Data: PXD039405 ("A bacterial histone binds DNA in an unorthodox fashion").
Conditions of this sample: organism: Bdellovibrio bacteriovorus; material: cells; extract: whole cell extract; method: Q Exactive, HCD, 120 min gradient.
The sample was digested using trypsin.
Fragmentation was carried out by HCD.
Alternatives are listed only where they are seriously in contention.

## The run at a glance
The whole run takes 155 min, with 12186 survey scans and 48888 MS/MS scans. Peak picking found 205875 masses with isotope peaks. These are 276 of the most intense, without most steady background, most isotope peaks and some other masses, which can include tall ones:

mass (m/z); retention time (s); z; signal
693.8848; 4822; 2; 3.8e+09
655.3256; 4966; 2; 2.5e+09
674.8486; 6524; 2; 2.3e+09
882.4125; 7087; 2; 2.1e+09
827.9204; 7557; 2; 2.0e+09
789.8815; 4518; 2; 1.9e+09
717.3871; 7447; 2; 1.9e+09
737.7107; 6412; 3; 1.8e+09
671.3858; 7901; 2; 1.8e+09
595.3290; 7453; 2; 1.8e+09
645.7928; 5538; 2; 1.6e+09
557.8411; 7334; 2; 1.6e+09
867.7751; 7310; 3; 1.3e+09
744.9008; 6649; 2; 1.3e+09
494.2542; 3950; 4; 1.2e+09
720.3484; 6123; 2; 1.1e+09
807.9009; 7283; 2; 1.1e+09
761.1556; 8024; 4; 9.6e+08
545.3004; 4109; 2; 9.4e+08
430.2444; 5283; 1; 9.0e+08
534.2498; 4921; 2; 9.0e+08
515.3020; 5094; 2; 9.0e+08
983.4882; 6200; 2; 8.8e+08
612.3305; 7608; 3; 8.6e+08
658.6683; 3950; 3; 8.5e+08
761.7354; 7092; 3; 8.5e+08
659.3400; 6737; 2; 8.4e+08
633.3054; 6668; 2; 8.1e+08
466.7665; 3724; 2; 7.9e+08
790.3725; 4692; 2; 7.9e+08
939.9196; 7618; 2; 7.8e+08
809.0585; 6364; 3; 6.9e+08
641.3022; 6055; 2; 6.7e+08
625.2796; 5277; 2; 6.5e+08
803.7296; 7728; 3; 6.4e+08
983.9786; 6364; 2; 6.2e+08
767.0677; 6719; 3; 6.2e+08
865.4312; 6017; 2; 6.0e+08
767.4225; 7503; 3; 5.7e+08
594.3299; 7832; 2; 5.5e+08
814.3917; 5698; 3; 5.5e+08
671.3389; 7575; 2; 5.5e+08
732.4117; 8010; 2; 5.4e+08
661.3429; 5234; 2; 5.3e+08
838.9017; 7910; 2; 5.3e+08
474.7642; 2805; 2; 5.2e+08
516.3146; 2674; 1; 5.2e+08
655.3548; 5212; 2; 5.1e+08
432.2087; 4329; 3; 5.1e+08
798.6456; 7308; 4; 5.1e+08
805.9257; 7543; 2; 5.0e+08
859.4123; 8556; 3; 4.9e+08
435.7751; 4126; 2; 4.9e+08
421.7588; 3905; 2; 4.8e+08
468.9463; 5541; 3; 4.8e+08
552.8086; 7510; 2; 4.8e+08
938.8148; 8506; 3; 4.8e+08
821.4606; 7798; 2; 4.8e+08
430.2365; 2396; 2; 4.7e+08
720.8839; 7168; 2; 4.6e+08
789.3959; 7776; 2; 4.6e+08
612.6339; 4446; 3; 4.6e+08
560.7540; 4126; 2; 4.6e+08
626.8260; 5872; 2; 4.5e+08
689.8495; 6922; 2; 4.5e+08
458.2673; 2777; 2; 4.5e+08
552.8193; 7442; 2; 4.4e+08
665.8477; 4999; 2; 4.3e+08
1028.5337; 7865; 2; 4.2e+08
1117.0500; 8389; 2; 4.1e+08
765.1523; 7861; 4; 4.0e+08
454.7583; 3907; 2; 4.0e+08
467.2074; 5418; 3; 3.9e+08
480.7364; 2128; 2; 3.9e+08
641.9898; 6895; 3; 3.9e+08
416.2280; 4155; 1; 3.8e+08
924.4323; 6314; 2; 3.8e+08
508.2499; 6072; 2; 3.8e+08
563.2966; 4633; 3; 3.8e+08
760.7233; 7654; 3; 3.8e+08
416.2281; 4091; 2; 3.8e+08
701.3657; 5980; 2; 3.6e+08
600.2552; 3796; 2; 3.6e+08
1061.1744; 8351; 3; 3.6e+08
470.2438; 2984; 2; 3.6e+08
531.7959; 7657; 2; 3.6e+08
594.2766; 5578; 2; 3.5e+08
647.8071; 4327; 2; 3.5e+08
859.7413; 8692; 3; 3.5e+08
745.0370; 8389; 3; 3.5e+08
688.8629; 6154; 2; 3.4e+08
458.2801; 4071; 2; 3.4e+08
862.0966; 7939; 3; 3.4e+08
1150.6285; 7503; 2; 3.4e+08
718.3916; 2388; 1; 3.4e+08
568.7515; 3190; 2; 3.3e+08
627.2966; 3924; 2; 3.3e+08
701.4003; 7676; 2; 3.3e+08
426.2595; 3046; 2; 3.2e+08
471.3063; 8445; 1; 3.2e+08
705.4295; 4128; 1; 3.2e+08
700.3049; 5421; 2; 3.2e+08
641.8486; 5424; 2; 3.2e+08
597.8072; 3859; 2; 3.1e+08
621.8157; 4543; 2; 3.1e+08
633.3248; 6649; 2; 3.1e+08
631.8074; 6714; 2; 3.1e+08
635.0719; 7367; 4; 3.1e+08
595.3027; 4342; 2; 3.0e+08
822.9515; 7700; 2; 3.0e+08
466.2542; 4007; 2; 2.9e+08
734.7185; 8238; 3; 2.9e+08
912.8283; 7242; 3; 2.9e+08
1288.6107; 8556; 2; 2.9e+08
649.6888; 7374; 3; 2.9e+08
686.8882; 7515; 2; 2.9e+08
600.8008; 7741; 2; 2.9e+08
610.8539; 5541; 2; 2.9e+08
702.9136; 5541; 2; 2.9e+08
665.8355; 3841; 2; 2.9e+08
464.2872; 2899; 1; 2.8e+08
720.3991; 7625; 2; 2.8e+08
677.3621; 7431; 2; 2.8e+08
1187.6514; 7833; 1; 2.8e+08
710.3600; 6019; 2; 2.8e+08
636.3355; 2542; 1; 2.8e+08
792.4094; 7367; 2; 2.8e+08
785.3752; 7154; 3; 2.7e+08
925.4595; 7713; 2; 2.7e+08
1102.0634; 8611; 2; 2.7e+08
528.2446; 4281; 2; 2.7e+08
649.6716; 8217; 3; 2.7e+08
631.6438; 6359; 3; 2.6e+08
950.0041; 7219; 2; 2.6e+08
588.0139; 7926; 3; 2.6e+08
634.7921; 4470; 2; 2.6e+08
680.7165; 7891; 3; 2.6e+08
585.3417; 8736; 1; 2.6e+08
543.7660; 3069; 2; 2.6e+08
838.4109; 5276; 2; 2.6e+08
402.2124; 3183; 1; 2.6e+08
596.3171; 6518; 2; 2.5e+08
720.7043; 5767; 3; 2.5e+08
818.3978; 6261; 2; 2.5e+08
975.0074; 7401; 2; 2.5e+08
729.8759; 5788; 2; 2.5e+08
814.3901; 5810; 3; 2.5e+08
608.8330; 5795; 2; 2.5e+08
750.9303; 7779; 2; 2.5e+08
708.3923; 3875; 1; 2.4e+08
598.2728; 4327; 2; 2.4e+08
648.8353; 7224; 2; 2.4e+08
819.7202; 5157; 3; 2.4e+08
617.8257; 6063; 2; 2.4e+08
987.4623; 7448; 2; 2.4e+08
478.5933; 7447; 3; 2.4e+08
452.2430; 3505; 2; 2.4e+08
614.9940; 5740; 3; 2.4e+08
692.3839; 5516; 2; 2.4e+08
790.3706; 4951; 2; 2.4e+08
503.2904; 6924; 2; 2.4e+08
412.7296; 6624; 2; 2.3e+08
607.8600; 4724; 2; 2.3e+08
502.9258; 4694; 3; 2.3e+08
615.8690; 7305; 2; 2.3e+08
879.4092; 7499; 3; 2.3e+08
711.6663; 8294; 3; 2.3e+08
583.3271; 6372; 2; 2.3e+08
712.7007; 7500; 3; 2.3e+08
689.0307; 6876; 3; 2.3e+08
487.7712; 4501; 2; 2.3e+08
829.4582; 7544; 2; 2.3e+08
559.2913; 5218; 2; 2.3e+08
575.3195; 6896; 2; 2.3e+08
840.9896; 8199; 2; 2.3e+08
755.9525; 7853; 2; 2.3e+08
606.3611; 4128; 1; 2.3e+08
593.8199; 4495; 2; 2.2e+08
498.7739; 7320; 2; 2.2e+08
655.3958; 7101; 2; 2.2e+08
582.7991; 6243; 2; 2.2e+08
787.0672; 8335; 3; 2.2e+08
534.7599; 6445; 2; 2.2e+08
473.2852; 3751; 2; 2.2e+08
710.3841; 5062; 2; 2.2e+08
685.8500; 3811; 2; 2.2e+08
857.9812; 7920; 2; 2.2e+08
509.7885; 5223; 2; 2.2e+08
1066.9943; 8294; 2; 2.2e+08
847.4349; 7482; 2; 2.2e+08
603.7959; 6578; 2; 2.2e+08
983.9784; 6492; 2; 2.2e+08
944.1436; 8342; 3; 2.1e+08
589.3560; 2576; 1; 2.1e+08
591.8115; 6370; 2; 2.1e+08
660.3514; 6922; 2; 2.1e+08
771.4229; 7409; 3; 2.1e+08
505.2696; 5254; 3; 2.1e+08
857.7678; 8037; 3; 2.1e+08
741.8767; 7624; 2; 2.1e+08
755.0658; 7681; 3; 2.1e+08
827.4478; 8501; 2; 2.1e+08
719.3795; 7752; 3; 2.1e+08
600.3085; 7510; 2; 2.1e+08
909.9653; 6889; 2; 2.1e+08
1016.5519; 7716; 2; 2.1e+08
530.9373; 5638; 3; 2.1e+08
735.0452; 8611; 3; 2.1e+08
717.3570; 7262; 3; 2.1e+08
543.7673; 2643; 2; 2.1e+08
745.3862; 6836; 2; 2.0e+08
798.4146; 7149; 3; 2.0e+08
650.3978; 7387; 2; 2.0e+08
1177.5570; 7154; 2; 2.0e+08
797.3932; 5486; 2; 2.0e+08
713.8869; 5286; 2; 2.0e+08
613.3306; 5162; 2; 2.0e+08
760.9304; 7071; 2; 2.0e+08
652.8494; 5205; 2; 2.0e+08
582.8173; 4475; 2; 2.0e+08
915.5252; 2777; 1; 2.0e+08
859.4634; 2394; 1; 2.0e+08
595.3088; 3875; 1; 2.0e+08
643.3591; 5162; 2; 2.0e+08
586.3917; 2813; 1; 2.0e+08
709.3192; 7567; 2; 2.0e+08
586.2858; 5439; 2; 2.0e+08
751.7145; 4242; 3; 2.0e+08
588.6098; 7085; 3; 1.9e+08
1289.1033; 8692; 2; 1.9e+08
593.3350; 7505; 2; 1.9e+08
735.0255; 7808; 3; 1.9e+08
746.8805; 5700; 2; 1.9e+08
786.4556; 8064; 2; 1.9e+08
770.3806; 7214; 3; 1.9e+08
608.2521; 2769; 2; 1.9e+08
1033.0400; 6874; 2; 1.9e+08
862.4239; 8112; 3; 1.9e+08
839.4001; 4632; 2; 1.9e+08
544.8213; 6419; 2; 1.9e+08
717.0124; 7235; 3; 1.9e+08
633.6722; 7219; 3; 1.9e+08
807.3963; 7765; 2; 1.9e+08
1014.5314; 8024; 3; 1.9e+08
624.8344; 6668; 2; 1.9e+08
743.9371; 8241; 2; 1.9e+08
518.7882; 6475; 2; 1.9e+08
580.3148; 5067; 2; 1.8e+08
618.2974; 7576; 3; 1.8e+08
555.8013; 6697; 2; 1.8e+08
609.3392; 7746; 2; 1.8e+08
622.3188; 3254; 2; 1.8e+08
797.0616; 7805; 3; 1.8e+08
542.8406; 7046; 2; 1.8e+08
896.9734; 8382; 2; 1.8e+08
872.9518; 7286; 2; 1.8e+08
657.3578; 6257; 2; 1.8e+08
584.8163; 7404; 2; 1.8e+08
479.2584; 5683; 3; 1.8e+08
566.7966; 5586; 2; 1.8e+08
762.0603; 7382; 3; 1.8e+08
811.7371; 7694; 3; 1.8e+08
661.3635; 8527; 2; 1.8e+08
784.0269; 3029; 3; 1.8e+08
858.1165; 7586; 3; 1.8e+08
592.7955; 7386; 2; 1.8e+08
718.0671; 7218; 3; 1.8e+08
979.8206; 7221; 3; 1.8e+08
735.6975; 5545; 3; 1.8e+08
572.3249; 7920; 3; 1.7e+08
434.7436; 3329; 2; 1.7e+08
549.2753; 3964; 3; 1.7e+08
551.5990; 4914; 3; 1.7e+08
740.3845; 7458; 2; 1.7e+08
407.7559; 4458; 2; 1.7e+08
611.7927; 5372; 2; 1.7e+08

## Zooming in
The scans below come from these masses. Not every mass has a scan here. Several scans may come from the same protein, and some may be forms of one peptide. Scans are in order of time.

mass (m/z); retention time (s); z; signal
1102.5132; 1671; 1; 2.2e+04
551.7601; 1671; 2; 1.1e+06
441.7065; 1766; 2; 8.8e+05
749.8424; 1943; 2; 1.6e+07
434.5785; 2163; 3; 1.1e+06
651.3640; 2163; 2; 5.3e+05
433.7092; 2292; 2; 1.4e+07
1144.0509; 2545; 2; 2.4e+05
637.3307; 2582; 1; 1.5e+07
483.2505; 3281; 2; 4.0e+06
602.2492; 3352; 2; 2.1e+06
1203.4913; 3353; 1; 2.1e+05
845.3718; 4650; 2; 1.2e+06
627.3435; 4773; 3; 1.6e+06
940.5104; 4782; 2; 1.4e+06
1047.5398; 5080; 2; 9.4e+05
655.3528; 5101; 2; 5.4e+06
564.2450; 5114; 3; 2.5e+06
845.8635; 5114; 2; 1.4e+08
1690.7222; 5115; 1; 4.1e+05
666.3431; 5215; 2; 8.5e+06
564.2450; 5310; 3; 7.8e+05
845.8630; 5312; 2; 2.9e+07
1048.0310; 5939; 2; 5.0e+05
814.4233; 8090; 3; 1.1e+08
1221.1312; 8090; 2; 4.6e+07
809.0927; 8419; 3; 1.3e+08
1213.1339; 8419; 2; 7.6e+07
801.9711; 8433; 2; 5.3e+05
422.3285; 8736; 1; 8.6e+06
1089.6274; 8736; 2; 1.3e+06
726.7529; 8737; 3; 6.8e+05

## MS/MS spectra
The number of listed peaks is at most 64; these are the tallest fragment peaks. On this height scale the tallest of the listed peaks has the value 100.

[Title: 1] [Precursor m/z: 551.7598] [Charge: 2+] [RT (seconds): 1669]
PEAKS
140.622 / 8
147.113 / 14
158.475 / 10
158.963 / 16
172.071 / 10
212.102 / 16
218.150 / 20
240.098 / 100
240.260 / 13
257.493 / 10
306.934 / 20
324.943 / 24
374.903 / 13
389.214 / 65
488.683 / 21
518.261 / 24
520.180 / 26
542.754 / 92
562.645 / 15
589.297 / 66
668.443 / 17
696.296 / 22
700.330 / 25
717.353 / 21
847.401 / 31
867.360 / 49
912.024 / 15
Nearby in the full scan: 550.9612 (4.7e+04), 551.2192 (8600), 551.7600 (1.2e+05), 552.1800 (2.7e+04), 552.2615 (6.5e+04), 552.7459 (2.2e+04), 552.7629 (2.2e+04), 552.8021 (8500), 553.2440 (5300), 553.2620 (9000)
Peaks accounted for: 147.113 y1 +K, 218.150 y2 +A, 389.214 y4 +GN, 518.261 y5 +E, 589.297 y6 +A, 717.353 y7 +Q, 700.330 y7-NH3, 240.098 b2-NH3, 696.296 b6-H2O, 867.360 b8-H2O, 542.754 p-H2O++, 172.071 internal GN
Shortlist:
- QQEQAEGNAK, firm
Protein: Peptidyl-prolyl cis-trans isomerase (fkpA, Q6MK44)

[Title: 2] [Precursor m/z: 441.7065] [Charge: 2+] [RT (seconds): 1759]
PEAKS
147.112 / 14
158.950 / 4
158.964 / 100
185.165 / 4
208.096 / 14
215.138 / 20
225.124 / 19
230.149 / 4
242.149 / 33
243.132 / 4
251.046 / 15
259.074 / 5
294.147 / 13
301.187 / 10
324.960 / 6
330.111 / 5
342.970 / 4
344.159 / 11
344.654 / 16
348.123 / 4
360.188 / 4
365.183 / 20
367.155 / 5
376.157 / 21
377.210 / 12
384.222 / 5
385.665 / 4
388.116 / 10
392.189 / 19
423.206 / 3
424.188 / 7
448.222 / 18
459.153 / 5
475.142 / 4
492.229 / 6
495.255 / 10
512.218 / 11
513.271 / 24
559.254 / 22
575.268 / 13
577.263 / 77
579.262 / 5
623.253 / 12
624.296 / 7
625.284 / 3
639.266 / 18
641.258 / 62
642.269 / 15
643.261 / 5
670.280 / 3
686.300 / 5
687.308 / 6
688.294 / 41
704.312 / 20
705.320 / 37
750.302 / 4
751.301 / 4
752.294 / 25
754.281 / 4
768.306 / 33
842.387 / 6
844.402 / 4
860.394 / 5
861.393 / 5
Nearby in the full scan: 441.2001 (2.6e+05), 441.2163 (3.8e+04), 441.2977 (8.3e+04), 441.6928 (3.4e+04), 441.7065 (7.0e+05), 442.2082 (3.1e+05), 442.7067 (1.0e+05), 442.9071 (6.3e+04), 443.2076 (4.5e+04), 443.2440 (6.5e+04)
Peaks accounted for: 147.112 y1 +K, 294.147 y2 +M(ox), 365.183 y3 +A, 512.218 y4 +M(ox), 641.258 y5 +E, 242.149 b2 +LQ, 230.149 y2-CH4SO, 301.187 y3-CH4SO, 448.222 y4-CH4SO, 577.263 y5-CH4SO, 623.253 y5-H2O, 705.320 y6-CH4SO, 751.301 y6-H2O, 752.294 y6-NH3, 376.157 y6-H2O++, 225.124 b2-NH3, 330.111 internal EM(ox)A-H2O, 348.123 internal EM(ox)A
Shortlist:
- LQEM(ox)AM(ox)K, firm
Protein: Peptidyl-prolyl cis-trans isomerase (fkpA, Q6MK44)

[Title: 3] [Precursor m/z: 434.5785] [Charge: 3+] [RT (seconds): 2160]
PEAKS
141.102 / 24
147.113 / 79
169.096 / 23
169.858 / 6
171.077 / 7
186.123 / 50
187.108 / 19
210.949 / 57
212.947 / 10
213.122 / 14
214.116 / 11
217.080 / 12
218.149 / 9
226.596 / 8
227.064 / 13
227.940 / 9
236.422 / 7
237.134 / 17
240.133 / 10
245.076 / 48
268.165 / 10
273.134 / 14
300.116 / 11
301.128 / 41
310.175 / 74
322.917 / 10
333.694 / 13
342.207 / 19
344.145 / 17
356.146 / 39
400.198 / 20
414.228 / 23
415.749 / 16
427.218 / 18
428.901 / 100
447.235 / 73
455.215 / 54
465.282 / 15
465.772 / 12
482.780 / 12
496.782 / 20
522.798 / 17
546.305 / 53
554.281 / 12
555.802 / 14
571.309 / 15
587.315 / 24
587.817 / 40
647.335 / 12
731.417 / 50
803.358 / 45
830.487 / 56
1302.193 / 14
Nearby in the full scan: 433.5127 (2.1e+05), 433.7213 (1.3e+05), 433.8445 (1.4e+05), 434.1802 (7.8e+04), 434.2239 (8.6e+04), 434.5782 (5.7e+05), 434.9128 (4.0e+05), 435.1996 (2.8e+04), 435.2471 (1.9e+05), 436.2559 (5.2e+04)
Peaks accounted for: 147.113 y1 +K, 310.175 y2 +Y, 447.235 y3 +H, 546.305 y4 +V, 731.417 y5 +K(cam), 830.487 y6 +V, 415.749 y6++, 465.282 y7++ +V, 522.798 y8++ +D, 587.315 y9++ +E, 571.309 b5, 496.782 b8++ +K(cam)VH, 240.133 b2-H2O, 356.146 b3-NH3, 455.215 b4-NH3, 554.281 b5-NH3, 428.901 p-NH3+++, 217.080 internal ED-CO, 227.064 internal ED-H2O, 237.134 internal VH, 245.076 internal ED, 273.134 internal HY-CO, 301.128 internal HY, 344.145 internal EDV, 400.198 internal VHY
Shortlist:
- KEDVVK(cam)VHYK, good
Protein: Peptidyl-prolyl cis-trans isomerase (fkpA, Q6MK44)

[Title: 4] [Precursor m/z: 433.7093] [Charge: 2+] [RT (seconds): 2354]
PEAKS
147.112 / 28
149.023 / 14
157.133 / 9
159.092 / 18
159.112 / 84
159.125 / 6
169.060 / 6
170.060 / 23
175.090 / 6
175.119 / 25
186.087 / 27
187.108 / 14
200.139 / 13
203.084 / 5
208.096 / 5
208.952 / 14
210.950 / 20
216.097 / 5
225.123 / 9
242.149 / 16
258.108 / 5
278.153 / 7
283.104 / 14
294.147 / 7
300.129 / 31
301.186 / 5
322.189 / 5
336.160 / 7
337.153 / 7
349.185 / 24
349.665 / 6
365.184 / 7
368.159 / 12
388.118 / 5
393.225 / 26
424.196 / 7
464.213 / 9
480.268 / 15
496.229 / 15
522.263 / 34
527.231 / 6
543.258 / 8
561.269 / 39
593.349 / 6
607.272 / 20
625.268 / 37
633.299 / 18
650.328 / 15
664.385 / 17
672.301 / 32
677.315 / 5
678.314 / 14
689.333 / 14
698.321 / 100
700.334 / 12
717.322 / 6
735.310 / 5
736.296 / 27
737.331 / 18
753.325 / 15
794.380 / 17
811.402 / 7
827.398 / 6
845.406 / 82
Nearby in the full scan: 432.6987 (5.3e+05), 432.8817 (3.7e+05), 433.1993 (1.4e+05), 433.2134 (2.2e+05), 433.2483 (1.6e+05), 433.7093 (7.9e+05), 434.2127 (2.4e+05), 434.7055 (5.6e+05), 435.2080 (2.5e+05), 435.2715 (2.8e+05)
Compared with scan 2, this peptide measures about 15.99 Da lighter. The peaks in common include scan 2's b2, y1, y2 and y3. Shifted by that mass: scan 2's y4 to 496.229, y5 to 625.268.
Peaks accounted for: 147.112 y1 +K, 294.147 y2 +M(ox), 365.184 y3 +A, 496.229 y4 +M, 625.268 y5 +E, 753.325 y6 +Q, 242.149 b2 +LQ, 301.186 y3-CH4SO, 561.269 y5-CH4SO, 735.310 y6-H2O, 736.296 y6-NH3, 368.159 y6-H2O++, 225.123 b2-NH3
Shortlist:
- LQEMAM(ox)K, fair
- LQEM(ox)AMK, speculative
Localization is not certain.
Protein: Peptidyl-prolyl cis-trans isomerase (fkpA, Q6MK44)

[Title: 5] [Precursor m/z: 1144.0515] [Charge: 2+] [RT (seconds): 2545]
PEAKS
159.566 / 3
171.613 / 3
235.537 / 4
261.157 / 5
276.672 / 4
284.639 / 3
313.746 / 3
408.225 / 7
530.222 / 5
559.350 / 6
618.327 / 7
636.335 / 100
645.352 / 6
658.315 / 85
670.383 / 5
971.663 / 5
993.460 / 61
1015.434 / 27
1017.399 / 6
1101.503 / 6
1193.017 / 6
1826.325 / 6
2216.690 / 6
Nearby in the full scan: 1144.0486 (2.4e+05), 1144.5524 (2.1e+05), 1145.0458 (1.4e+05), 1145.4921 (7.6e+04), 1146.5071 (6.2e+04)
Peaks accounted for: no assignments
Shortlist: no peptide assigned

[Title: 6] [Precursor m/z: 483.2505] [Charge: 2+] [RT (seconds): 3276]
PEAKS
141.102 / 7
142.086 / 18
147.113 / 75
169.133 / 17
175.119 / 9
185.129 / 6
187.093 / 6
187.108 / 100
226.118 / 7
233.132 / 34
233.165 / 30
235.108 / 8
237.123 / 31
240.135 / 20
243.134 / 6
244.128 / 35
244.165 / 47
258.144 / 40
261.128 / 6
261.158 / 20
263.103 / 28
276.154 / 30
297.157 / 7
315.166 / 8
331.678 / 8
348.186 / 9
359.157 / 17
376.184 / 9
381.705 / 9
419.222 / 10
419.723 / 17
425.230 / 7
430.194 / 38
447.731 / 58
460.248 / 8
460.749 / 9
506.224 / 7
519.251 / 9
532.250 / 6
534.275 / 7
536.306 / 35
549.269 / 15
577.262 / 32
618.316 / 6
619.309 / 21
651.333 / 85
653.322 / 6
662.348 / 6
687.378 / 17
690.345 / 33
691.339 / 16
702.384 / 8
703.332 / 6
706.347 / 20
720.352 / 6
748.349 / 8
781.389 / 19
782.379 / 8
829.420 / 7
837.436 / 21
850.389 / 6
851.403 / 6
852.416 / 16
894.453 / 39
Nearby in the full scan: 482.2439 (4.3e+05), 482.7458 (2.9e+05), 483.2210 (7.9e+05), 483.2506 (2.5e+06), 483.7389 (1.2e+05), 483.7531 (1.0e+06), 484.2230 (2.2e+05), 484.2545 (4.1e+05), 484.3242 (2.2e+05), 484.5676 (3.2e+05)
Peaks accounted for: 147.113 y1 +K, 276.154 y2 +E, 536.306 y4 +FL, 651.333 y5 +D, 837.436 y6 +K(cm), 419.222 y6++, 894.453 y7 +G, 447.731 y7++, 315.166 b3 +AGK(cm), 430.194 b4 +D, 577.262 b5 +F, 690.345 b6 +L, 258.144 y2-H2O, 297.157 b3-H2O, 549.269 a5, 662.348 a6, 233.165 internal FL-CO, 235.108 internal DF-CO, 243.134 internal LE, 244.128 internal GK(cm), 261.158 internal FL, 263.103 internal DF, 359.157 internal GK(cm)D, 376.184 internal DFL, 506.224 internal GK(cm)DF
Shortlist:
- AGK(cm)DFLEK, fair
Protein: Peptidyl-prolyl cis-trans isomerase (fkpA, Q6MK44), if the peptide is right

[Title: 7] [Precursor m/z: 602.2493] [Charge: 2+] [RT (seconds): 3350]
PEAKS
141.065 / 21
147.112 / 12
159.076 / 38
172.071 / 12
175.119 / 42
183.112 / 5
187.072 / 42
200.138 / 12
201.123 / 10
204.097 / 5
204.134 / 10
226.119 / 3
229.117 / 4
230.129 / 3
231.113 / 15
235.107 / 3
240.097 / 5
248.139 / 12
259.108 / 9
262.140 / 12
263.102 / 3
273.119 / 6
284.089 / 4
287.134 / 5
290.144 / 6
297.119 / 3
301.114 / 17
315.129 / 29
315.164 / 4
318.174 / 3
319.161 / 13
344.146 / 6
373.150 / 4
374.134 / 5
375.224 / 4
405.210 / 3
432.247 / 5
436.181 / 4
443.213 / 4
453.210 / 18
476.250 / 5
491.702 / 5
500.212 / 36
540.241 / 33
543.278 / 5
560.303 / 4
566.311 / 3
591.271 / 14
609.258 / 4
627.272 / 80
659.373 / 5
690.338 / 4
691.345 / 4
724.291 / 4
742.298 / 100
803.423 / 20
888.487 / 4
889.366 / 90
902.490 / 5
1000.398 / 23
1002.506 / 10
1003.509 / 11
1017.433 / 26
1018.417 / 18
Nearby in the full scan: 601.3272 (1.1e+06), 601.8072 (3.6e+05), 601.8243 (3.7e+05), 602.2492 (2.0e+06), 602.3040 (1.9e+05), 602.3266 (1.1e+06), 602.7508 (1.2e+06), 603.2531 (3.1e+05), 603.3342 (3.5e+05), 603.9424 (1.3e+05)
Peaks accounted for: 175.119 y1 +R, 290.144 y2 +D, 453.210 y3 +Y, 540.241 y4 +S, 627.272 y5 +S, 742.298 y6 +D, 889.366 y7 +F, 1017.433 y8 +Q, 187.072 b2 +GE, 315.129 b3 +Q, 273.119 y2-NH3, 436.181 y3-NH3, 609.258 y5-H2O, 724.291 y6-H2O, 1000.398 y8-NH3, 500.212 y8-H2O++, 297.119 b3-H2O, 159.076 a2, 287.134 a3, 235.107 internal FD-CO, 263.102 internal FD
Shortlist:
- GEQFDSSYDR, firm
Protein: Peptidyl-prolyl cis-trans isomerase (fkpA, Q6MK44)

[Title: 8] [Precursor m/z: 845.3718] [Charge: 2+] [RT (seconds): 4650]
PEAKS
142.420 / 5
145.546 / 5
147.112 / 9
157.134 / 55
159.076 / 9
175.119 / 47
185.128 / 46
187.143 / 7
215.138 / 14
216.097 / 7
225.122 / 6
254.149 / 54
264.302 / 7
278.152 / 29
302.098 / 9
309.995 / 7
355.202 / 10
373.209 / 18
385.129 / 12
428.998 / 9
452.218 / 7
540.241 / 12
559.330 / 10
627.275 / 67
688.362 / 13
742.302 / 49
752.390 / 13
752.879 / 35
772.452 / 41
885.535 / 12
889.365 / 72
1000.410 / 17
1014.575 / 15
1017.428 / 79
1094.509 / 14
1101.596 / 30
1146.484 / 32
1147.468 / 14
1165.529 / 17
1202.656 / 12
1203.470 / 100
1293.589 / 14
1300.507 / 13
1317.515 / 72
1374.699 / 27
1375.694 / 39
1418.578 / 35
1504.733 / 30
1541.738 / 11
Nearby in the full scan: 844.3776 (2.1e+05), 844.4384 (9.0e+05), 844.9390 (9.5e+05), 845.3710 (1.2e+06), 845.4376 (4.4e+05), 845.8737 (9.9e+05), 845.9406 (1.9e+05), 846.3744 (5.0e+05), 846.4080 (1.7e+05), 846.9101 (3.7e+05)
Against scan 7, this peptide measures about 486.25 Da heavier. Recurring here: scan 7's y1, y4, y5, y6, y7 and y8.
Peaks accounted for: 175.119 y1 +R, 540.241 y4 +SYD, 627.275 y5 +S, 742.302 y6 +D, 889.365 y7 +F, 1017.428 y8 +Q, 1146.484 y9 +E, 1203.470 y10 +G, 1317.515 y11 +N, 1418.578 y12 +T, 159.076 b2 +GT, 373.209 b4 +LT, 1000.410 y8-NH3, 1300.507 y11-NH3, 254.149 b3-H2O, 355.202 b4-H2O, 187.143 internal TL-CO, 215.138 internal TL, 216.097 internal TN
Shortlist:
- GTLTNGEQFDSSYDR, firm
Protein: Peptidyl-prolyl cis-trans isomerase (fkpA, Q6MK44)
Likely interfering peptide: ALEGDTSEIGRPAIMK, charge 2, m/z 844.44; its peaks: 147.112 y1, 185.128 b2, 278.152 y2, 559.330 y5, 772.452 y7, 885.535 y8, 1014.575 y9, 1202.656 y11, 1374.699 y13

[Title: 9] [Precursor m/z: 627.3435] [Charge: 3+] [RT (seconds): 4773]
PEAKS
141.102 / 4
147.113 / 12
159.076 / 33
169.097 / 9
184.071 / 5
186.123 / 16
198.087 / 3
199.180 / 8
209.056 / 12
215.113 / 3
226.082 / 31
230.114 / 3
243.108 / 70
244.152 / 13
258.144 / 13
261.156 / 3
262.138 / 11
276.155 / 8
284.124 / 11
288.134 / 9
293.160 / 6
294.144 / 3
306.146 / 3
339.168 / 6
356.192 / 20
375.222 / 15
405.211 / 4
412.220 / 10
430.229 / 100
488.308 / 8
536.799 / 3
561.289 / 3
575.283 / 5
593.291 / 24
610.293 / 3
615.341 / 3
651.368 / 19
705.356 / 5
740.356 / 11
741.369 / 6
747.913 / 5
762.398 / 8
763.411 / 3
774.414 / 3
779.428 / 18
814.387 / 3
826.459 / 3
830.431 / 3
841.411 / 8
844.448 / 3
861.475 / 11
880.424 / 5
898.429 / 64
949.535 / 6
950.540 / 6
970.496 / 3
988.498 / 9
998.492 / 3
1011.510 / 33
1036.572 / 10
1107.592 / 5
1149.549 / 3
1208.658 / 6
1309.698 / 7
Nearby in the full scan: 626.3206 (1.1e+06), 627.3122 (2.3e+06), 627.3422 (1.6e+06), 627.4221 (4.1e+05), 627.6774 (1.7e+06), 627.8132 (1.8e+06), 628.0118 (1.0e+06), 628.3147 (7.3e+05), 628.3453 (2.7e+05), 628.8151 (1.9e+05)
Peaks accounted for: 147.113 y1 +K, 276.155 y2 +E, 375.222 y3 +V, 488.308 y4 +I, 651.368 y5 +Y, 779.428 y6 +Q, 949.535 y8 +GL, 1036.572 y9 +S, 1107.592 y10 +A, 1208.658 y11 +T, 1309.698 y12 +T, 747.913 y13++ +K(cam), 861.475 y16++ +AGV, 159.076 b2 +SA, 230.114 b3 +A, 844.448 b9, 988.498 b11 +SG, 258.144 y2-H2O, 762.398 y6-NH3, 970.496 b11-H2O, 405.211 internal LQY, 950.540 y8 iso1
Shortlist:
- SAAGVK(cam)TTASGLQYIVEK, good
Protein: Peptidyl-prolyl cis-trans isomerase (fkpA, Q6MK44)

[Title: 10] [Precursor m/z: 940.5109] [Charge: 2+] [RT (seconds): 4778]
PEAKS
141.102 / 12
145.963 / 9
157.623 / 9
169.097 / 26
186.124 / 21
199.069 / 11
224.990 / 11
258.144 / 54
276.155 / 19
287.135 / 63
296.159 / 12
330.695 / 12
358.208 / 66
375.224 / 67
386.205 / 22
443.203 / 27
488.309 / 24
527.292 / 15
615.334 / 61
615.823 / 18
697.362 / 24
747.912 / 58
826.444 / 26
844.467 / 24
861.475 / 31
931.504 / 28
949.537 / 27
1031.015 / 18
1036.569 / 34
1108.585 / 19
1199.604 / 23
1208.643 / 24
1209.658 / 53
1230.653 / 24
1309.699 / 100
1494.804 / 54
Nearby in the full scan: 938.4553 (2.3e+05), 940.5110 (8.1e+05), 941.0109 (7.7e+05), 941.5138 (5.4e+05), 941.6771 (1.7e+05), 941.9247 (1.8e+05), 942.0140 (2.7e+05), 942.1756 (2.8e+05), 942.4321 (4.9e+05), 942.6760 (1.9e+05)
Same neutral mass as scan 9, in a different charge state and at about the same time. Recurring here: that scan's y3, y4, y8, y9, y11, y12, y13++ and y16++.
Peaks accounted for: 276.155 y2 +EK, 375.224 y3 +V, 488.309 y4 +I, 949.537 y8, 1036.569 y9 +S, 1208.643 y11 +TA, 1309.699 y12 +T, 1494.804 y13 +K(cam), 747.912 y13++, 861.475 y16++ +AGV, 287.135 b4, 386.205 b5 +V, 615.334 b13++, 258.144 y2-H2O, 826.444 b9-H2O, 358.208 a5, 931.504 p-H2O++
Shortlist:
- SAAGVK(cam)TTASGLQYIVEK, good
Protein: Peptidyl-prolyl cis-trans isomerase (fkpA, Q6MK44)

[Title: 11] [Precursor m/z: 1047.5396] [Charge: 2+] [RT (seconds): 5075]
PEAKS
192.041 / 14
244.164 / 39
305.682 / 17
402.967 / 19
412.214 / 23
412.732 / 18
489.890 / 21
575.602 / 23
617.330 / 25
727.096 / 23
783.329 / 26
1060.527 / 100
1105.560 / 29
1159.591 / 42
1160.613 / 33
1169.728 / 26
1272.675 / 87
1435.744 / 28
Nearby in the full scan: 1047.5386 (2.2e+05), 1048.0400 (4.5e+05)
Peaks accounted for: 244.164 y2 +PK, 617.330 y7, 1060.527 y10 +EK(cam)E, 1159.591 y11 +V, 1272.675 y12 +I, 1435.744 y13 +Y
Shortlist:
- TTASGLQYIVEK(cam)EGTGASPK, speculative
Protein: Peptidyl-prolyl cis-trans isomerase (fkpA, Q6MK44), if the peptide is right

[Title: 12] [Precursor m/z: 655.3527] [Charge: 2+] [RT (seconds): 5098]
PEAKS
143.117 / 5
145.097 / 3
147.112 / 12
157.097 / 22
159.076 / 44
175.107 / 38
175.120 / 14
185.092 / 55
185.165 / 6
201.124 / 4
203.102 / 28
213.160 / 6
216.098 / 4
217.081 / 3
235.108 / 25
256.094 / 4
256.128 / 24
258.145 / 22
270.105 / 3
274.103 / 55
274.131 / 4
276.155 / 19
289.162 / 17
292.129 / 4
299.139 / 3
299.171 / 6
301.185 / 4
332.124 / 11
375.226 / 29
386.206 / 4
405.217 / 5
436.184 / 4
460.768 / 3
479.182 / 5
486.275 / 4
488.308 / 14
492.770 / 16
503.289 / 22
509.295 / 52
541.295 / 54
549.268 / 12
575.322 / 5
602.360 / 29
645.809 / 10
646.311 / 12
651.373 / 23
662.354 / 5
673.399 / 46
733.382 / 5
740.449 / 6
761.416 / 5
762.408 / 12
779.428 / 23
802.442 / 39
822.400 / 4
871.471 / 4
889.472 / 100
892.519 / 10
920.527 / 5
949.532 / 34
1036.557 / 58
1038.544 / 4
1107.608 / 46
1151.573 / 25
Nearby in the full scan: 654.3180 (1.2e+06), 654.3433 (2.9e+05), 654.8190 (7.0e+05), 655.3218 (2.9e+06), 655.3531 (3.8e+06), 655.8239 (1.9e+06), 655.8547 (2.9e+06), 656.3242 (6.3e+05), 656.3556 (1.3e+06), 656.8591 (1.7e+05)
Against scan 10, the neutral mass is about 570.32 Da lighter. Shared peaks include that scan's y2, y3, y4, y8 and y9.
Peaks accounted for: 147.112 y1 +K, 276.155 y2 +E, 375.226 y3 +V, 488.308 y4 +I, 651.373 y5 +Y, 779.428 y6 +Q, 892.519 y7 +L, 949.532 y8 +G, 1036.557 y9 +S, 1107.608 y10 +A, 203.102 b2 +TT, 822.400 b8, 258.145 y2-H2O, 761.416 y6-H2O, 762.408 y6-NH3, 185.092 b2-H2O, 256.128 b3-H2O, 175.107 a2, 216.098 internal ASG, 299.171 internal GLQ, 386.206 internal SGLQ, 405.217 internal LQY
Shortlist:
- TTASGLQYIVEK, firm
Protein: Peptidyl-prolyl cis-trans isomerase (fkpA, Q6MK44)
Likely interfering peptide: SADFSEAVQTVR, charge 2, m/z 655.32; its peaks: 159.076 b2, 175.120 y1, 274.103 b3, 602.360 y5, 673.399 y6, 802.442 y7, 889.472 y8, 1151.573 y10

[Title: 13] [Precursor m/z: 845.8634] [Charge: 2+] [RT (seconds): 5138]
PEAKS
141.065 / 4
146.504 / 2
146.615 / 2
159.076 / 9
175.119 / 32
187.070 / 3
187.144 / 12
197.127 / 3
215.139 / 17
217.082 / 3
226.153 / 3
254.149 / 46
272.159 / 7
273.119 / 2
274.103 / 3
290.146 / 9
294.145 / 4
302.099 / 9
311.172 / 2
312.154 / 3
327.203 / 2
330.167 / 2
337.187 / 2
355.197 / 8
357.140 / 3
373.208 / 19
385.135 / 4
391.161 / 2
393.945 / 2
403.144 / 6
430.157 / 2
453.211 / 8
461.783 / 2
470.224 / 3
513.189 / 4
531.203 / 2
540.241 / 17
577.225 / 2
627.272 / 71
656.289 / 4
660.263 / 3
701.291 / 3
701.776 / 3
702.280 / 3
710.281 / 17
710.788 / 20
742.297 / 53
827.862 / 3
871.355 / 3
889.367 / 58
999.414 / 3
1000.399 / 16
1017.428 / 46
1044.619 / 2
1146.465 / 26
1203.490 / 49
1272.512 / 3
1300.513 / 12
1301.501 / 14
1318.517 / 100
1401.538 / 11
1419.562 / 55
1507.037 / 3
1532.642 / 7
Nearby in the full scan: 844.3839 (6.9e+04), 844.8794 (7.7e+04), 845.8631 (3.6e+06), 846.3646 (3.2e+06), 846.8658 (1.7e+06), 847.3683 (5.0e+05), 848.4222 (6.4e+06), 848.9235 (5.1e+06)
Compared with scan 8, the neutral mass is about 0.98 Da heavier. The peaks in common include that scan's y1, y4, y5, y6, y7, y8, y9 and y10. Moved by the same mass: that scan's y11 to 1318.517, y12 to 1419.562.
Peaks accounted for: 175.119 y1 +R, 290.146 y2 +D, 453.211 y3 +Y, 540.241 y4 +S, 627.272 y5 +S, 742.297 y6 +D, 889.367 y7 +F, 1017.428 y8 +Q, 1146.465 y9 +E, 1203.490 y10 +G, 1318.517 y11 +N(deam), 1419.562 y12 +T, 710.281 y12++, 1532.642 y13 +L, 159.076 b2 +GT, 272.159 b3 +L, 373.208 b4 +T, 273.119 y2-NH3, 871.355 y7-H2O, 999.414 y8-H2O, 1000.399 y8-NH3, 1300.513 y11-H2O, 1301.501 y11-NH3, 1401.538 y12-H2O, 701.776 y12-NH3++, 141.065 b2-H2O, 254.149 b3-H2O, 355.197 b4-H2O, 470.224 b5-H2O, 656.289 b7-H2O, 187.070 internal GE, 187.144 internal TL-CO, 197.127 internal TL-H2O, 215.139 internal TL, 217.082 internal TN(deam), 274.103 internal TN(deam)G, 302.099 internal N(deam)GE, 312.154 internal LTN(deam)-H2O, 330.167 internal LTN(deam), 391.161 internal QFD, 403.144 internal TN(deam)GE, 430.157 internal N(deam)GEQ, 702.280 y12-NH3++ iso1, 710.788 y12++ iso1
Shortlist:
- GTLTN(deam)GEQFDSSYDR, firm
Protein: Peptidyl-prolyl cis-trans isomerase (fkpA, Q6MK44)

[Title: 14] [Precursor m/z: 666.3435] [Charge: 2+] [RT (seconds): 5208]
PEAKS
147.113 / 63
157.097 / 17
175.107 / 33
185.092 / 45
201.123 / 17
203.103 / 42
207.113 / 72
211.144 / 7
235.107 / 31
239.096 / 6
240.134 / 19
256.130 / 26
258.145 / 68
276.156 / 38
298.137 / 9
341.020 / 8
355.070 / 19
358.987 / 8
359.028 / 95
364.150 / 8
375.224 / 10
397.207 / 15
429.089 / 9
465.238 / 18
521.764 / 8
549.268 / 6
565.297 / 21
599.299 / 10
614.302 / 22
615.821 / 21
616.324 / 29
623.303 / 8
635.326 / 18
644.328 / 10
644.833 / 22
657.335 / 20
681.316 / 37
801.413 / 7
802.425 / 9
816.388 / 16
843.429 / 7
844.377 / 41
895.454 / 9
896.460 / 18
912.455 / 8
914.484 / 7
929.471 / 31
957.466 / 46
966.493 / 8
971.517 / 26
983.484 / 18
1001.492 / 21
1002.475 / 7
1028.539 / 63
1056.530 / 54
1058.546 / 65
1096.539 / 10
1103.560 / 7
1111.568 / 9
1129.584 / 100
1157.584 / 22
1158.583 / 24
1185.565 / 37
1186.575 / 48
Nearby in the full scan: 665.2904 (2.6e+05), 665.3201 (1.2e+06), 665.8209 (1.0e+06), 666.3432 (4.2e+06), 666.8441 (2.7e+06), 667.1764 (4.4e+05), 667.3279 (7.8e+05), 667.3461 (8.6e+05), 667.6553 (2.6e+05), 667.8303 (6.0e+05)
Peaks accounted for: no assignments
Shortlist: not identified

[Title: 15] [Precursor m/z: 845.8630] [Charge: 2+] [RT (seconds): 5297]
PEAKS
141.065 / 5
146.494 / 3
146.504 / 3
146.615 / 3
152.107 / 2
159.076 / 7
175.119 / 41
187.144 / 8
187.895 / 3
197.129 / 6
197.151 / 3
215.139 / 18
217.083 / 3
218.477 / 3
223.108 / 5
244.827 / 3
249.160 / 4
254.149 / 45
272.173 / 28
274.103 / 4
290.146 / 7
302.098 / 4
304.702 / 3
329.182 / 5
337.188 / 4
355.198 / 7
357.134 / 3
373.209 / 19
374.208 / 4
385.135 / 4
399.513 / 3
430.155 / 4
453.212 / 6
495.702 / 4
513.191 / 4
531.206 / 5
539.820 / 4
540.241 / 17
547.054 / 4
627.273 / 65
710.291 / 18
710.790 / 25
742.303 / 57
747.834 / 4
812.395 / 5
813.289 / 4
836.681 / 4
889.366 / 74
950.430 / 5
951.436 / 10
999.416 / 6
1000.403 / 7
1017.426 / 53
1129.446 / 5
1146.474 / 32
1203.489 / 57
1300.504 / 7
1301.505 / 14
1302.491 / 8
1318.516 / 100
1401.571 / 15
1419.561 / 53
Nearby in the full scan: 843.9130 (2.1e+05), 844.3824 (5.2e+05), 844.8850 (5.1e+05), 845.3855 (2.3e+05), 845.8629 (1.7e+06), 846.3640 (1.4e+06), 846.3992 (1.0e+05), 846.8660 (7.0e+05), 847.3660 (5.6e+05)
The same precursor as scan 13, but 3 min later. The peaks in common include scan 13's y6, y7, y8, y9, y10, y11, y12 and y12++.
Peaks accounted for: 175.119 y1 +R, 290.146 y2 +D, 453.212 y3 +Y, 540.241 y4 +S, 627.273 y5 +S, 742.303 y6 +D, 889.366 y7 +F, 1017.426 y8 +Q, 1146.474 y9 +E, 1203.489 y10 +G, 1318.516 y11 +N(deam), 1419.561 y12 +T, 710.291 y12++, 159.076 b2 +GT, 373.209 b4 +LT, 1401.571 b13, 999.416 y8-H2O, 1000.403 y8-NH3, 1129.446 y9-NH3, 1300.504 y11-H2O, 1301.505 y11-NH3, 141.065 b2-H2O, 254.149 b3-H2O, 355.198 b4-H2O, 187.144 internal TL-CO, 197.129 internal TL-H2O, 215.139 internal TL, 217.083 internal TN(deam), 274.103 internal TN(deam)G, 302.098 internal N(deam)GE, 430.155 internal N(deam)GEQ, 710.790 y12++ iso1
Shortlist:
- GTLTN(deam)GEQFDSSYDR, firm
Protein: Peptidyl-prolyl cis-trans isomerase (fkpA, Q6MK44)

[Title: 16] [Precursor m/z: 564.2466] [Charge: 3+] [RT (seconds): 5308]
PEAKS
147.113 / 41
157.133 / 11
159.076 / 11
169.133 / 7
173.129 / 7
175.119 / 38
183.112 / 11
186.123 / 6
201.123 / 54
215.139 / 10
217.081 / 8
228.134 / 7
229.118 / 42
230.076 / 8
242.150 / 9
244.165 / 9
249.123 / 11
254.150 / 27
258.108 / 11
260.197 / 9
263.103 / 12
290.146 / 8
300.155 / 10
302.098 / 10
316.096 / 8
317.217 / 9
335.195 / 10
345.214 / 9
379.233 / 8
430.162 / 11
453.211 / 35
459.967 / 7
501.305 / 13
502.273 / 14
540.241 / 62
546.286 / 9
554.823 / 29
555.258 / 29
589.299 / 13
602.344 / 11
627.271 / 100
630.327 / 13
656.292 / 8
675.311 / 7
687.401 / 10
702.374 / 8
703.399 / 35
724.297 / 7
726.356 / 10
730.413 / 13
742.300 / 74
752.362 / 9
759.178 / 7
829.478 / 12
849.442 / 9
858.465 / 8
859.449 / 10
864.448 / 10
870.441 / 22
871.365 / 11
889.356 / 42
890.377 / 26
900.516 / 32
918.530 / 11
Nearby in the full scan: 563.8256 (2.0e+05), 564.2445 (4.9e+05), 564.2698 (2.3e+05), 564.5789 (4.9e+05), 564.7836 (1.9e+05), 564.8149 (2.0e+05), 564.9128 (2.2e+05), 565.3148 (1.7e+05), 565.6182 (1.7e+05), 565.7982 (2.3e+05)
Same neutral mass as scan 13, in a different charge state, but 3 min later. The peaks in common include scan 13's b2, y1, y2, y3, y4, y5 and y6.
Peaks accounted for: 175.119 y1 +R, 290.146 y2 +D, 453.211 y3 +Y, 540.241 y4 +S, 627.271 y5 +S, 742.300 y6 +D, 159.076 b2 +GT, 871.365 y7-H2O, 254.150 b3-H2O, 656.292 b7-H2O, 244.165 a3, 302.098 internal N(deam)GE
Shortlist:
- GTLTN(deam)GEQFDSSYDR, good
Protein: Peptidyl-prolyl cis-trans isomerase (fkpA, Q6MK44)

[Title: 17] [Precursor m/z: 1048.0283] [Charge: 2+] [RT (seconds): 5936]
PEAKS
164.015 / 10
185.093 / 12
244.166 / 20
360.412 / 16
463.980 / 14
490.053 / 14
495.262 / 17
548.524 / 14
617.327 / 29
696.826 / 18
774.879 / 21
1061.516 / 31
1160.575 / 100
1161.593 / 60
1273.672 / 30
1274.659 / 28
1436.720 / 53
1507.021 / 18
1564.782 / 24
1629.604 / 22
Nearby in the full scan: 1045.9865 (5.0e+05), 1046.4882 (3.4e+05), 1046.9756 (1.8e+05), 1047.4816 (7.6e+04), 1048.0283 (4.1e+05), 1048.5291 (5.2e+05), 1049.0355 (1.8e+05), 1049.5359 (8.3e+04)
Peaks accounted for: 244.166 y2 +PK, 617.327 y7, 1061.516 y10 +EK(cm)E, 1160.575 y11 +V, 1273.672 y12 +I, 1436.720 y13 +Y, 1564.782 y14 +Q, 185.093 b2-H2O
Shortlist:
- TTASGLQYIVEK(cm)EGTGASPK, tentative
Protein: Peptidyl-prolyl cis-trans isomerase (fkpA, Q6MK44), if the peptide is right

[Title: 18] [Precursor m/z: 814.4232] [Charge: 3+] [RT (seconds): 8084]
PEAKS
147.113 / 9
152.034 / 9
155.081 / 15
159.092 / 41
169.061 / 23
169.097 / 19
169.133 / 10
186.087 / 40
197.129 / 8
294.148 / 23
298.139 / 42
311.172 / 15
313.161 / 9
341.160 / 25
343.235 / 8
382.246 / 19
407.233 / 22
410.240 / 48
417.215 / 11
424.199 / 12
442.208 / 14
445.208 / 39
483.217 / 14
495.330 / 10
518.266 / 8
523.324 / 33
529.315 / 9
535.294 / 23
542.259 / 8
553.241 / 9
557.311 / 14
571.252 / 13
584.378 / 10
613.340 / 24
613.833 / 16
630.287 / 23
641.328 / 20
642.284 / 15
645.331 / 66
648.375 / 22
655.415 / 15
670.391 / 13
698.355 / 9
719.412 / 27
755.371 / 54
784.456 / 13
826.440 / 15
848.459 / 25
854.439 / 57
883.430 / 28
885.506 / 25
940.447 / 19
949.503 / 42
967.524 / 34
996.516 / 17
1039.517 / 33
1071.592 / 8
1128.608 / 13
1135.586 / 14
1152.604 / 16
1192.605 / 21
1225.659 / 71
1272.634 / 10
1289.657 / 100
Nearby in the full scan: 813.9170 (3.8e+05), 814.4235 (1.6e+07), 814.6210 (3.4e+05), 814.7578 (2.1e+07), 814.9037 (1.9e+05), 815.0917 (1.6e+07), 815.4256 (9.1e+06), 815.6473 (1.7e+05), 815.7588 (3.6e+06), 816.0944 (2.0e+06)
Peaks accounted for: 147.113 y1 +K, 294.148 y2 +M(ox), 407.233 y3 +L, 535.294 y4 +Q, 648.375 y5 +L, 719.412 y6 +A, 848.459 y7 +E, 949.503 y8 +T, 1135.586 y9 +W, 1192.605 y10 +G, 1289.657 y11 +P, 645.331 y11++, 186.087 b2 +GQ, 483.217 b5 +PAE, 630.287 b6 +F, 883.430 b9 +PVG, 940.447 b10 +G, 1039.517 b11 +V, 1152.604 b12 +I, 343.235 y3-CH4SO, 518.266 y4-NH3, 584.378 y5-CH4SO, 655.415 y6-CH4SO, 784.456 y7-CH4SO, 885.506 y8-CH4SO, 1128.608 y10-CH4SO, 1225.659 y11-CH4SO, 1272.634 y11-NH3, 169.061 b2-NH3, 155.081 internal PG, 169.097 internal PA, 169.133 internal PV-CO, 197.129 internal PV, 298.139 internal PAE, 311.172 internal PVGG, 341.160 internal PGW, 410.240 internal PVGGV, 442.208 internal PGWT, 445.208 internal PAEF, 523.324 internal PVGGVI, 542.259 internal PAEFP, 571.252 internal PGWTE, 641.328 internal PAEFPV, 159.092 imm W
Shortlist:
- GQPAEFPVGGVIPGWTEALQLM(ox)K, firm
Protein: Peptidyl-prolyl cis-trans isomerase (fkpA, Q6MK44)

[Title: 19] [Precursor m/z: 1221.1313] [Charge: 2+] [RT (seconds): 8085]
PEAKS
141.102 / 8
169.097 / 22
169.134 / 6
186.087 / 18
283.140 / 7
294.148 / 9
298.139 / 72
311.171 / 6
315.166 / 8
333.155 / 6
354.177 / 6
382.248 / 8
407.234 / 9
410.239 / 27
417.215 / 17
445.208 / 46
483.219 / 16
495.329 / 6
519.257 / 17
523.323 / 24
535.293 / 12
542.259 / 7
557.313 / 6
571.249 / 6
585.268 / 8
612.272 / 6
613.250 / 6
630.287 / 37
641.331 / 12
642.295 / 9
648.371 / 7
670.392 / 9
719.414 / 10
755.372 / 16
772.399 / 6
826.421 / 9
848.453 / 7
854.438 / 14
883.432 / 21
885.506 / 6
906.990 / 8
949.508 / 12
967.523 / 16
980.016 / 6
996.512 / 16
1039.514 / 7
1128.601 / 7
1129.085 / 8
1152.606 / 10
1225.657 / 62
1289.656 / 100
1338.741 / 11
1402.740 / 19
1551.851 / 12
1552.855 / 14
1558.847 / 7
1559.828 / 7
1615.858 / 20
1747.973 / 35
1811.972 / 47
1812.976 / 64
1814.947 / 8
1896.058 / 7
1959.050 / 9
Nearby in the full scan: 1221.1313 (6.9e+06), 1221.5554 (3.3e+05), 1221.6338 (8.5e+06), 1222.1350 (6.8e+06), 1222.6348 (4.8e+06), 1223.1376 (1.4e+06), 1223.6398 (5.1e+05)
Same neutral mass as scan 18, at another charge and at about the same time. Shared peaks include that scan's y2, y3, y4, y5, y6, y7, y8 and y11.
Peaks accounted for: 294.148 y2 +M(ox)K, 407.234 y3 +L, 535.293 y4 +Q, 648.371 y5 +L, 719.414 y6 +A, 848.453 y7 +E, 949.508 y8 +T, 1289.656 y11 +PGW, 1402.740 y12 +I, 1558.847 y14 +GV, 1615.858 y15 +G, 1811.972 y17 +PV, 1959.050 y18 +F, 980.016 y18++, 1128.601 y21++ +PAE, 186.087 b2 +GQ, 283.140 b3 +P, 354.177 b4 +A, 483.219 b5 +E, 630.287 b6 +F, 826.421 b8 +PV, 883.432 b9 +G, 1039.514 b11 +GV, 1152.606 b12 +I, 885.506 y8-CH4SO, 1225.657 y11-CH4SO, 1338.741 y12-CH4SO, 1551.851 y15-CH4SO, 1747.973 y17-CH4SO, 612.272 b6-H2O, 298.139 internal PAE, 311.171 internal PVGG, 410.239 internal PVGGV, 445.208 internal PAEF, 523.323 internal PVGGVI, 542.259 internal PAEFP, 571.249 internal PGWTE, 641.331 internal PAEFPV, 1552.855 y15-CH4SO iso1, 1812.976 y17 iso1
Shortlist:
- GQPAEFPVGGVIPGWTEALQLM(ox)K, firm
Protein: Peptidyl-prolyl cis-trans isomerase (fkpA, Q6MK44)

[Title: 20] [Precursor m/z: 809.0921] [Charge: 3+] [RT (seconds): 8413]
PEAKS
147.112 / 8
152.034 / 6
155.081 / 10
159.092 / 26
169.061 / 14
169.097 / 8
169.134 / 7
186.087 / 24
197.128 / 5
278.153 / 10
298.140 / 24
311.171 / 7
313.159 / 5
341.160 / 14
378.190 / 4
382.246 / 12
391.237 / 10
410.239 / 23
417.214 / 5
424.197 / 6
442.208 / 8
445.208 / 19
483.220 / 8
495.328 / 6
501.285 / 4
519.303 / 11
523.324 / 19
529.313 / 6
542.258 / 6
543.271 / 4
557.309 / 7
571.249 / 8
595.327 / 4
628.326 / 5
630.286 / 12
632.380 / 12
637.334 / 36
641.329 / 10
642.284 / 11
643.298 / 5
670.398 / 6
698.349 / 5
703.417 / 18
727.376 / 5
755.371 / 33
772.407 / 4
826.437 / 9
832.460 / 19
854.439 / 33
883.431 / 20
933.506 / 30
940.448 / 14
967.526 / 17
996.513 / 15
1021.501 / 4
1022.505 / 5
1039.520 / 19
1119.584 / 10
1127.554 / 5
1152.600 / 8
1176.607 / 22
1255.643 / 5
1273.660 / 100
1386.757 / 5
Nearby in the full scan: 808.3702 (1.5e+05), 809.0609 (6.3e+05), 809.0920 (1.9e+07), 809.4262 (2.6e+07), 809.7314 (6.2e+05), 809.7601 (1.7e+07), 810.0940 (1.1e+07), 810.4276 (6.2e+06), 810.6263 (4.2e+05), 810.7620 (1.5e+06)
Compared with scan 18, the neutral mass is about 15.99 Da lighter. The peaks in common include that scan's b2, b5, b6, b9, b10, b11, b12 and y1. Moved by the same mass: scan 18's y2 to 278.153, y3 to 391.237, y5 to 632.380, y6 to 703.417, y7 to 832.460.
Peaks accounted for: 147.112 y1 +K, 278.153 y2 +M, 391.237 y3 +L, 632.380 y5 +LQ, 703.417 y6 +A, 832.460 y7 +E, 933.506 y8 +T, 1119.584 y9 +W, 1176.607 y10 +G, 1273.660 y11 +P, 637.334 y11++, 186.087 b2 +GQ, 483.220 b5 +PAE, 630.286 b6 +F, 883.431 b9 +PVG, 940.448 b10 +G, 1039.520 b11 +V, 1152.600 b12 +I, 501.285 y4-H2O, 1255.643 y11-H2O, 628.326 y11-H2O++, 169.061 b2-NH3, 1021.501 b11-H2O, 155.081 internal PG, 169.097 internal PA, 169.134 internal PV-CO, 197.128 internal PV, 298.140 internal PAE, 311.171 internal PVGG, 341.160 internal PGW, 410.239 internal PVGGV, 442.208 internal PGWT, 445.208 internal PAEF, 523.324 internal PVGGVI, 542.258 internal PAEFP, 571.249 internal PGWTE, 641.329 internal PAEFPV, 642.284 internal PGWTEA, 159.092 imm W, 1022.505 b11-H2O iso1
Shortlist:
- GQPAEFPVGGVIPGWTEALQLMK, firm
Protein: Peptidyl-prolyl cis-trans isomerase (fkpA, Q6MK44)

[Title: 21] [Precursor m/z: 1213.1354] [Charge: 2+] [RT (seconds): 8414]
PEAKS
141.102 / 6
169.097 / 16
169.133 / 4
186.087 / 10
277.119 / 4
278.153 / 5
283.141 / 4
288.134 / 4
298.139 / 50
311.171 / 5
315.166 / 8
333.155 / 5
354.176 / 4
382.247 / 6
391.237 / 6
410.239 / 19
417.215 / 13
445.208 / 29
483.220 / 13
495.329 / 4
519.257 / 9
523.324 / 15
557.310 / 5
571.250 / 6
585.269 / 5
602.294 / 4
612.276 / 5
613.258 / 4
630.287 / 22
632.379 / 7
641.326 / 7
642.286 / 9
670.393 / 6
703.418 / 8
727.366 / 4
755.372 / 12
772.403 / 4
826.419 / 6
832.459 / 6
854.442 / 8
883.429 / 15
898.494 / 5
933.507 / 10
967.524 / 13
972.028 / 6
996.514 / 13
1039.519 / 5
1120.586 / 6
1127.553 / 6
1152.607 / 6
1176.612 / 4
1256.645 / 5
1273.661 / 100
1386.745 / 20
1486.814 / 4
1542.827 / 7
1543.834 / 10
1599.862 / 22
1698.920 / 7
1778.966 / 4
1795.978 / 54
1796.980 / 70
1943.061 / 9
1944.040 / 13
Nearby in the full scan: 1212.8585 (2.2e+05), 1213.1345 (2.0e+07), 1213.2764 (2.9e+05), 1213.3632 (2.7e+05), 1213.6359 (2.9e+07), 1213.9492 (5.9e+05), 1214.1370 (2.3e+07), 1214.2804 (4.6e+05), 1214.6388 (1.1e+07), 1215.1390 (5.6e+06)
The same neutral mass as scan 20, at another charge and at about the same time. The peaks in common include that scan's y2, y3, y5, y6, y7, y8, y10 and y11.
Peaks accounted for: 278.153 y2 +MK, 391.237 y3 +L, 632.379 y5 +LQ, 703.418 y6 +A, 832.459 y7 +E, 933.507 y8 +T, 1176.612 y10 +GW, 1273.661 y11 +P, 1386.745 y12 +I, 1542.827 y14 +GV, 1599.862 y15 +G, 1698.920 y16 +V, 1795.978 y17 +P, 898.494 y17++, 1943.061 y18 +F, 972.028 y18++, 1120.586 y21++ +PAE, 186.087 b2 +GQ, 283.141 b3 +P, 354.176 b4 +A, 483.220 b5 +E, 630.287 b6 +F, 883.429 b9 +PVG, 1039.519 b11 +GV, 1152.607 b12 +I, 1256.645 y11-NH3, 1778.966 y17-NH3, 612.276 b6-H2O, 613.258 b6-NH3, 602.294 a6, 141.102 internal PA-CO, 169.097 internal PA, 277.119 internal EF, 288.134 internal WT, 298.139 internal PAE, 311.171 internal PVGG, 410.239 internal PVGGV, 445.208 internal PAEF, 523.324 internal PVGGVI, 571.250 internal PGWTE, 641.326 internal PAEFPV, 642.286 internal PGWTEA, 1543.834 y14 iso1, 1796.980 y17 iso1
Shortlist:
- GQPAEFPVGGVIPGWTEALQLMK, firm
Protein: Peptidyl-prolyl cis-trans isomerase (fkpA, Q6MK44)

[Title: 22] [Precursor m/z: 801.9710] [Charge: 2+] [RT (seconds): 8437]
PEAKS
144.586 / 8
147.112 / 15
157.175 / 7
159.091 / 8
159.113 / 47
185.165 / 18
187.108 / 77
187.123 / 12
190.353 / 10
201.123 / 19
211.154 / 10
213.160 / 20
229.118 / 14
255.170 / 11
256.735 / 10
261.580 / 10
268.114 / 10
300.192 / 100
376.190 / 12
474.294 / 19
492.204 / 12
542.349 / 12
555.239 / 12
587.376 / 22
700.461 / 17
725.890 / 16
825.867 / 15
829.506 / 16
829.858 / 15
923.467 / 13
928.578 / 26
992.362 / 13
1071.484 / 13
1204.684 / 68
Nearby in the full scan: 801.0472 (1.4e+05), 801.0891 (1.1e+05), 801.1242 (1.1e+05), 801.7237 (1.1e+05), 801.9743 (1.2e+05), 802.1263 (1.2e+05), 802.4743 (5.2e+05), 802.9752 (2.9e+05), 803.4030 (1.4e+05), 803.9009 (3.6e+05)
Peaks accounted for: 147.112 y1 +K, 474.294 y4 +DIV, 587.376 y5 +I, 700.461 y6 +L, 829.506 y7 +E, 928.578 y8 +V, 1204.684 y10 +FE, 187.108 b2 +SV, 300.192 b3 +L, 159.113 a2, 185.165 internal VL-CO, 201.123 internal EV-CO, 213.160 internal VL, 229.118 internal EV, 376.190 internal VFE
Shortlist:
- SVLVFEVELIDIVK, firm
Protein: Peptidyl-prolyl cis-trans isomerase (fkpA, Q6MK44)

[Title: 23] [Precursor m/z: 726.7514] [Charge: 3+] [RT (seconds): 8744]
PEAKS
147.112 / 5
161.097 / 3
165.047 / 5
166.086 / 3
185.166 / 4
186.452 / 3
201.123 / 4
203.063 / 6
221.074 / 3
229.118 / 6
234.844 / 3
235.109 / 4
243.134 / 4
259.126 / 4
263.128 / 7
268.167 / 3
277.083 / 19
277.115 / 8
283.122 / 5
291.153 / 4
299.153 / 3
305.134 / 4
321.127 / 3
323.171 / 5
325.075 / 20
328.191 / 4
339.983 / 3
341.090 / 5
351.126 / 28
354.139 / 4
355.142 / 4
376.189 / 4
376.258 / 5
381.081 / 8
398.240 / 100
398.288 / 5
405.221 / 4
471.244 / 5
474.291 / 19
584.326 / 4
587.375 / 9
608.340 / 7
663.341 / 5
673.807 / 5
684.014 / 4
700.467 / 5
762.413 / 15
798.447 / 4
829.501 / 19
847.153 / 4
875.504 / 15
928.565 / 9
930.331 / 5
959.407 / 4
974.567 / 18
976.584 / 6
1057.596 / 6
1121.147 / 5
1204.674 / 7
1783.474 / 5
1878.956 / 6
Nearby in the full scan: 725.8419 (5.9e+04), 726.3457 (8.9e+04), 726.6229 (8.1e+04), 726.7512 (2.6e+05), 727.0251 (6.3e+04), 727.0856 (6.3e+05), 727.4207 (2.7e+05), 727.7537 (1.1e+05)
Relative to scan 22, the neutral mass is about 575.30 Da heavier. The peaks in common include scan 22's y1, y4, y5, y6, y7, y8 and y10. Moved by the same mass: scan 22's b2 to 762.413 (b8 here), b3 to 875.504 (b9 here).
Peaks accounted for: 147.112 y1 +K, 474.291 y4 +DIV, 587.375 y5 +I, 700.467 y6 +L, 829.501 y7 +E, 928.565 y8 +V, 1057.596 y9 +E, 1204.674 y10 +F, 268.167 b3 +PGI, 663.341 b7, 762.413 b8 +V, 875.504 b9 +L, 974.567 b10 +V, 376.189 internal VFE, 471.244 internal EVEL, 608.340 internal PPNSVL
Shortlist:
- PGIPPNSVLVFEVELIDIVK, firm
Protein: Peptidyl-prolyl cis-trans isomerase (fkpA, Q6MK44)

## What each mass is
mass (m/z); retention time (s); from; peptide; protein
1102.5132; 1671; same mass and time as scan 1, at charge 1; QQEQAEGNAK; fkpA
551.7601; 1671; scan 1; QQEQAEGNAK; fkpA
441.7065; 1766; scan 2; LQEM(ox)AM(ox)K; fkpA
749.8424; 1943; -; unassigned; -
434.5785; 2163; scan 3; KEDVVK(cam)VHYK; fkpA
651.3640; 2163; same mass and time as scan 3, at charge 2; KEDVVK(cam)VHYK; fkpA
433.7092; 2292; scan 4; LQEMAM(ox)K (site uncertain); fkpA
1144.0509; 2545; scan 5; unassigned; -
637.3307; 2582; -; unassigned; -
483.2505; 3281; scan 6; AGK(cm)DFLEK (uncertain); fkpA, if the peptide is right
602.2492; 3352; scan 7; GEQFDSSYDR; fkpA
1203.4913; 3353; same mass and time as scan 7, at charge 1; GEQFDSSYDR; fkpA
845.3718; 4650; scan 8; GTLTNGEQFDSSYDR; fkpA
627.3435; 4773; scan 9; SAAGVK(cam)TTASGLQYIVEK; fkpA
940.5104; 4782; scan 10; SAAGVK(cam)TTASGLQYIVEK; fkpA
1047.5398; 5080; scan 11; TTASGLQYIVEK(cam)EGTGASPK (only a guess); fkpA, if the peptide is right
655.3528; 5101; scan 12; TTASGLQYIVEK; fkpA
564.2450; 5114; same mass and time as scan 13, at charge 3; GTLTN(deam)GEQFDSSYDR; fkpA
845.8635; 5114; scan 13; GTLTN(deam)GEQFDSSYDR; fkpA
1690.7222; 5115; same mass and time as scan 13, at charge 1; GTLTN(deam)GEQFDSSYDR; fkpA
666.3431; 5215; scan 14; unassigned; -
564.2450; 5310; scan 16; GTLTN(deam)GEQFDSSYDR; fkpA
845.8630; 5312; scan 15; GTLTN(deam)GEQFDSSYDR; fkpA
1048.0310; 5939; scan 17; TTASGLQYIVEK(cm)EGTGASPK (only a guess); fkpA, if the peptide is right
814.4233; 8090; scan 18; GQPAEFPVGGVIPGWTEALQLM(ox)K; fkpA
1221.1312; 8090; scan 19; GQPAEFPVGGVIPGWTEALQLM(ox)K; fkpA
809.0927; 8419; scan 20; GQPAEFPVGGVIPGWTEALQLMK; fkpA
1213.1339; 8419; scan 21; GQPAEFPVGGVIPGWTEALQLMK; fkpA
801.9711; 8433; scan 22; SVLVFEVELIDIVK; fkpA
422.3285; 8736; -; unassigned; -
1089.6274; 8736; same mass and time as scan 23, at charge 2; PGIPPNSVLVFEVELIDIVK; fkpA
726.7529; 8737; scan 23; PGIPPNSVLVFEVELIDIVK; fkpA

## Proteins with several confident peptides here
- Scans 1, 2, 3, 4, 7, 8, 9, 10, 12, 13, 15, 16, 18, 19, 20, 21, 22 and 23: 10 peptides of Peptidyl-prolyl cis-trans isomerase (fkpA, Q6MK44). These scans cover residues 83-89, 91-100, 111-128, 137-184 and 205-224 of its 231 residues. Scans 6, 11 and 17 may belong here too.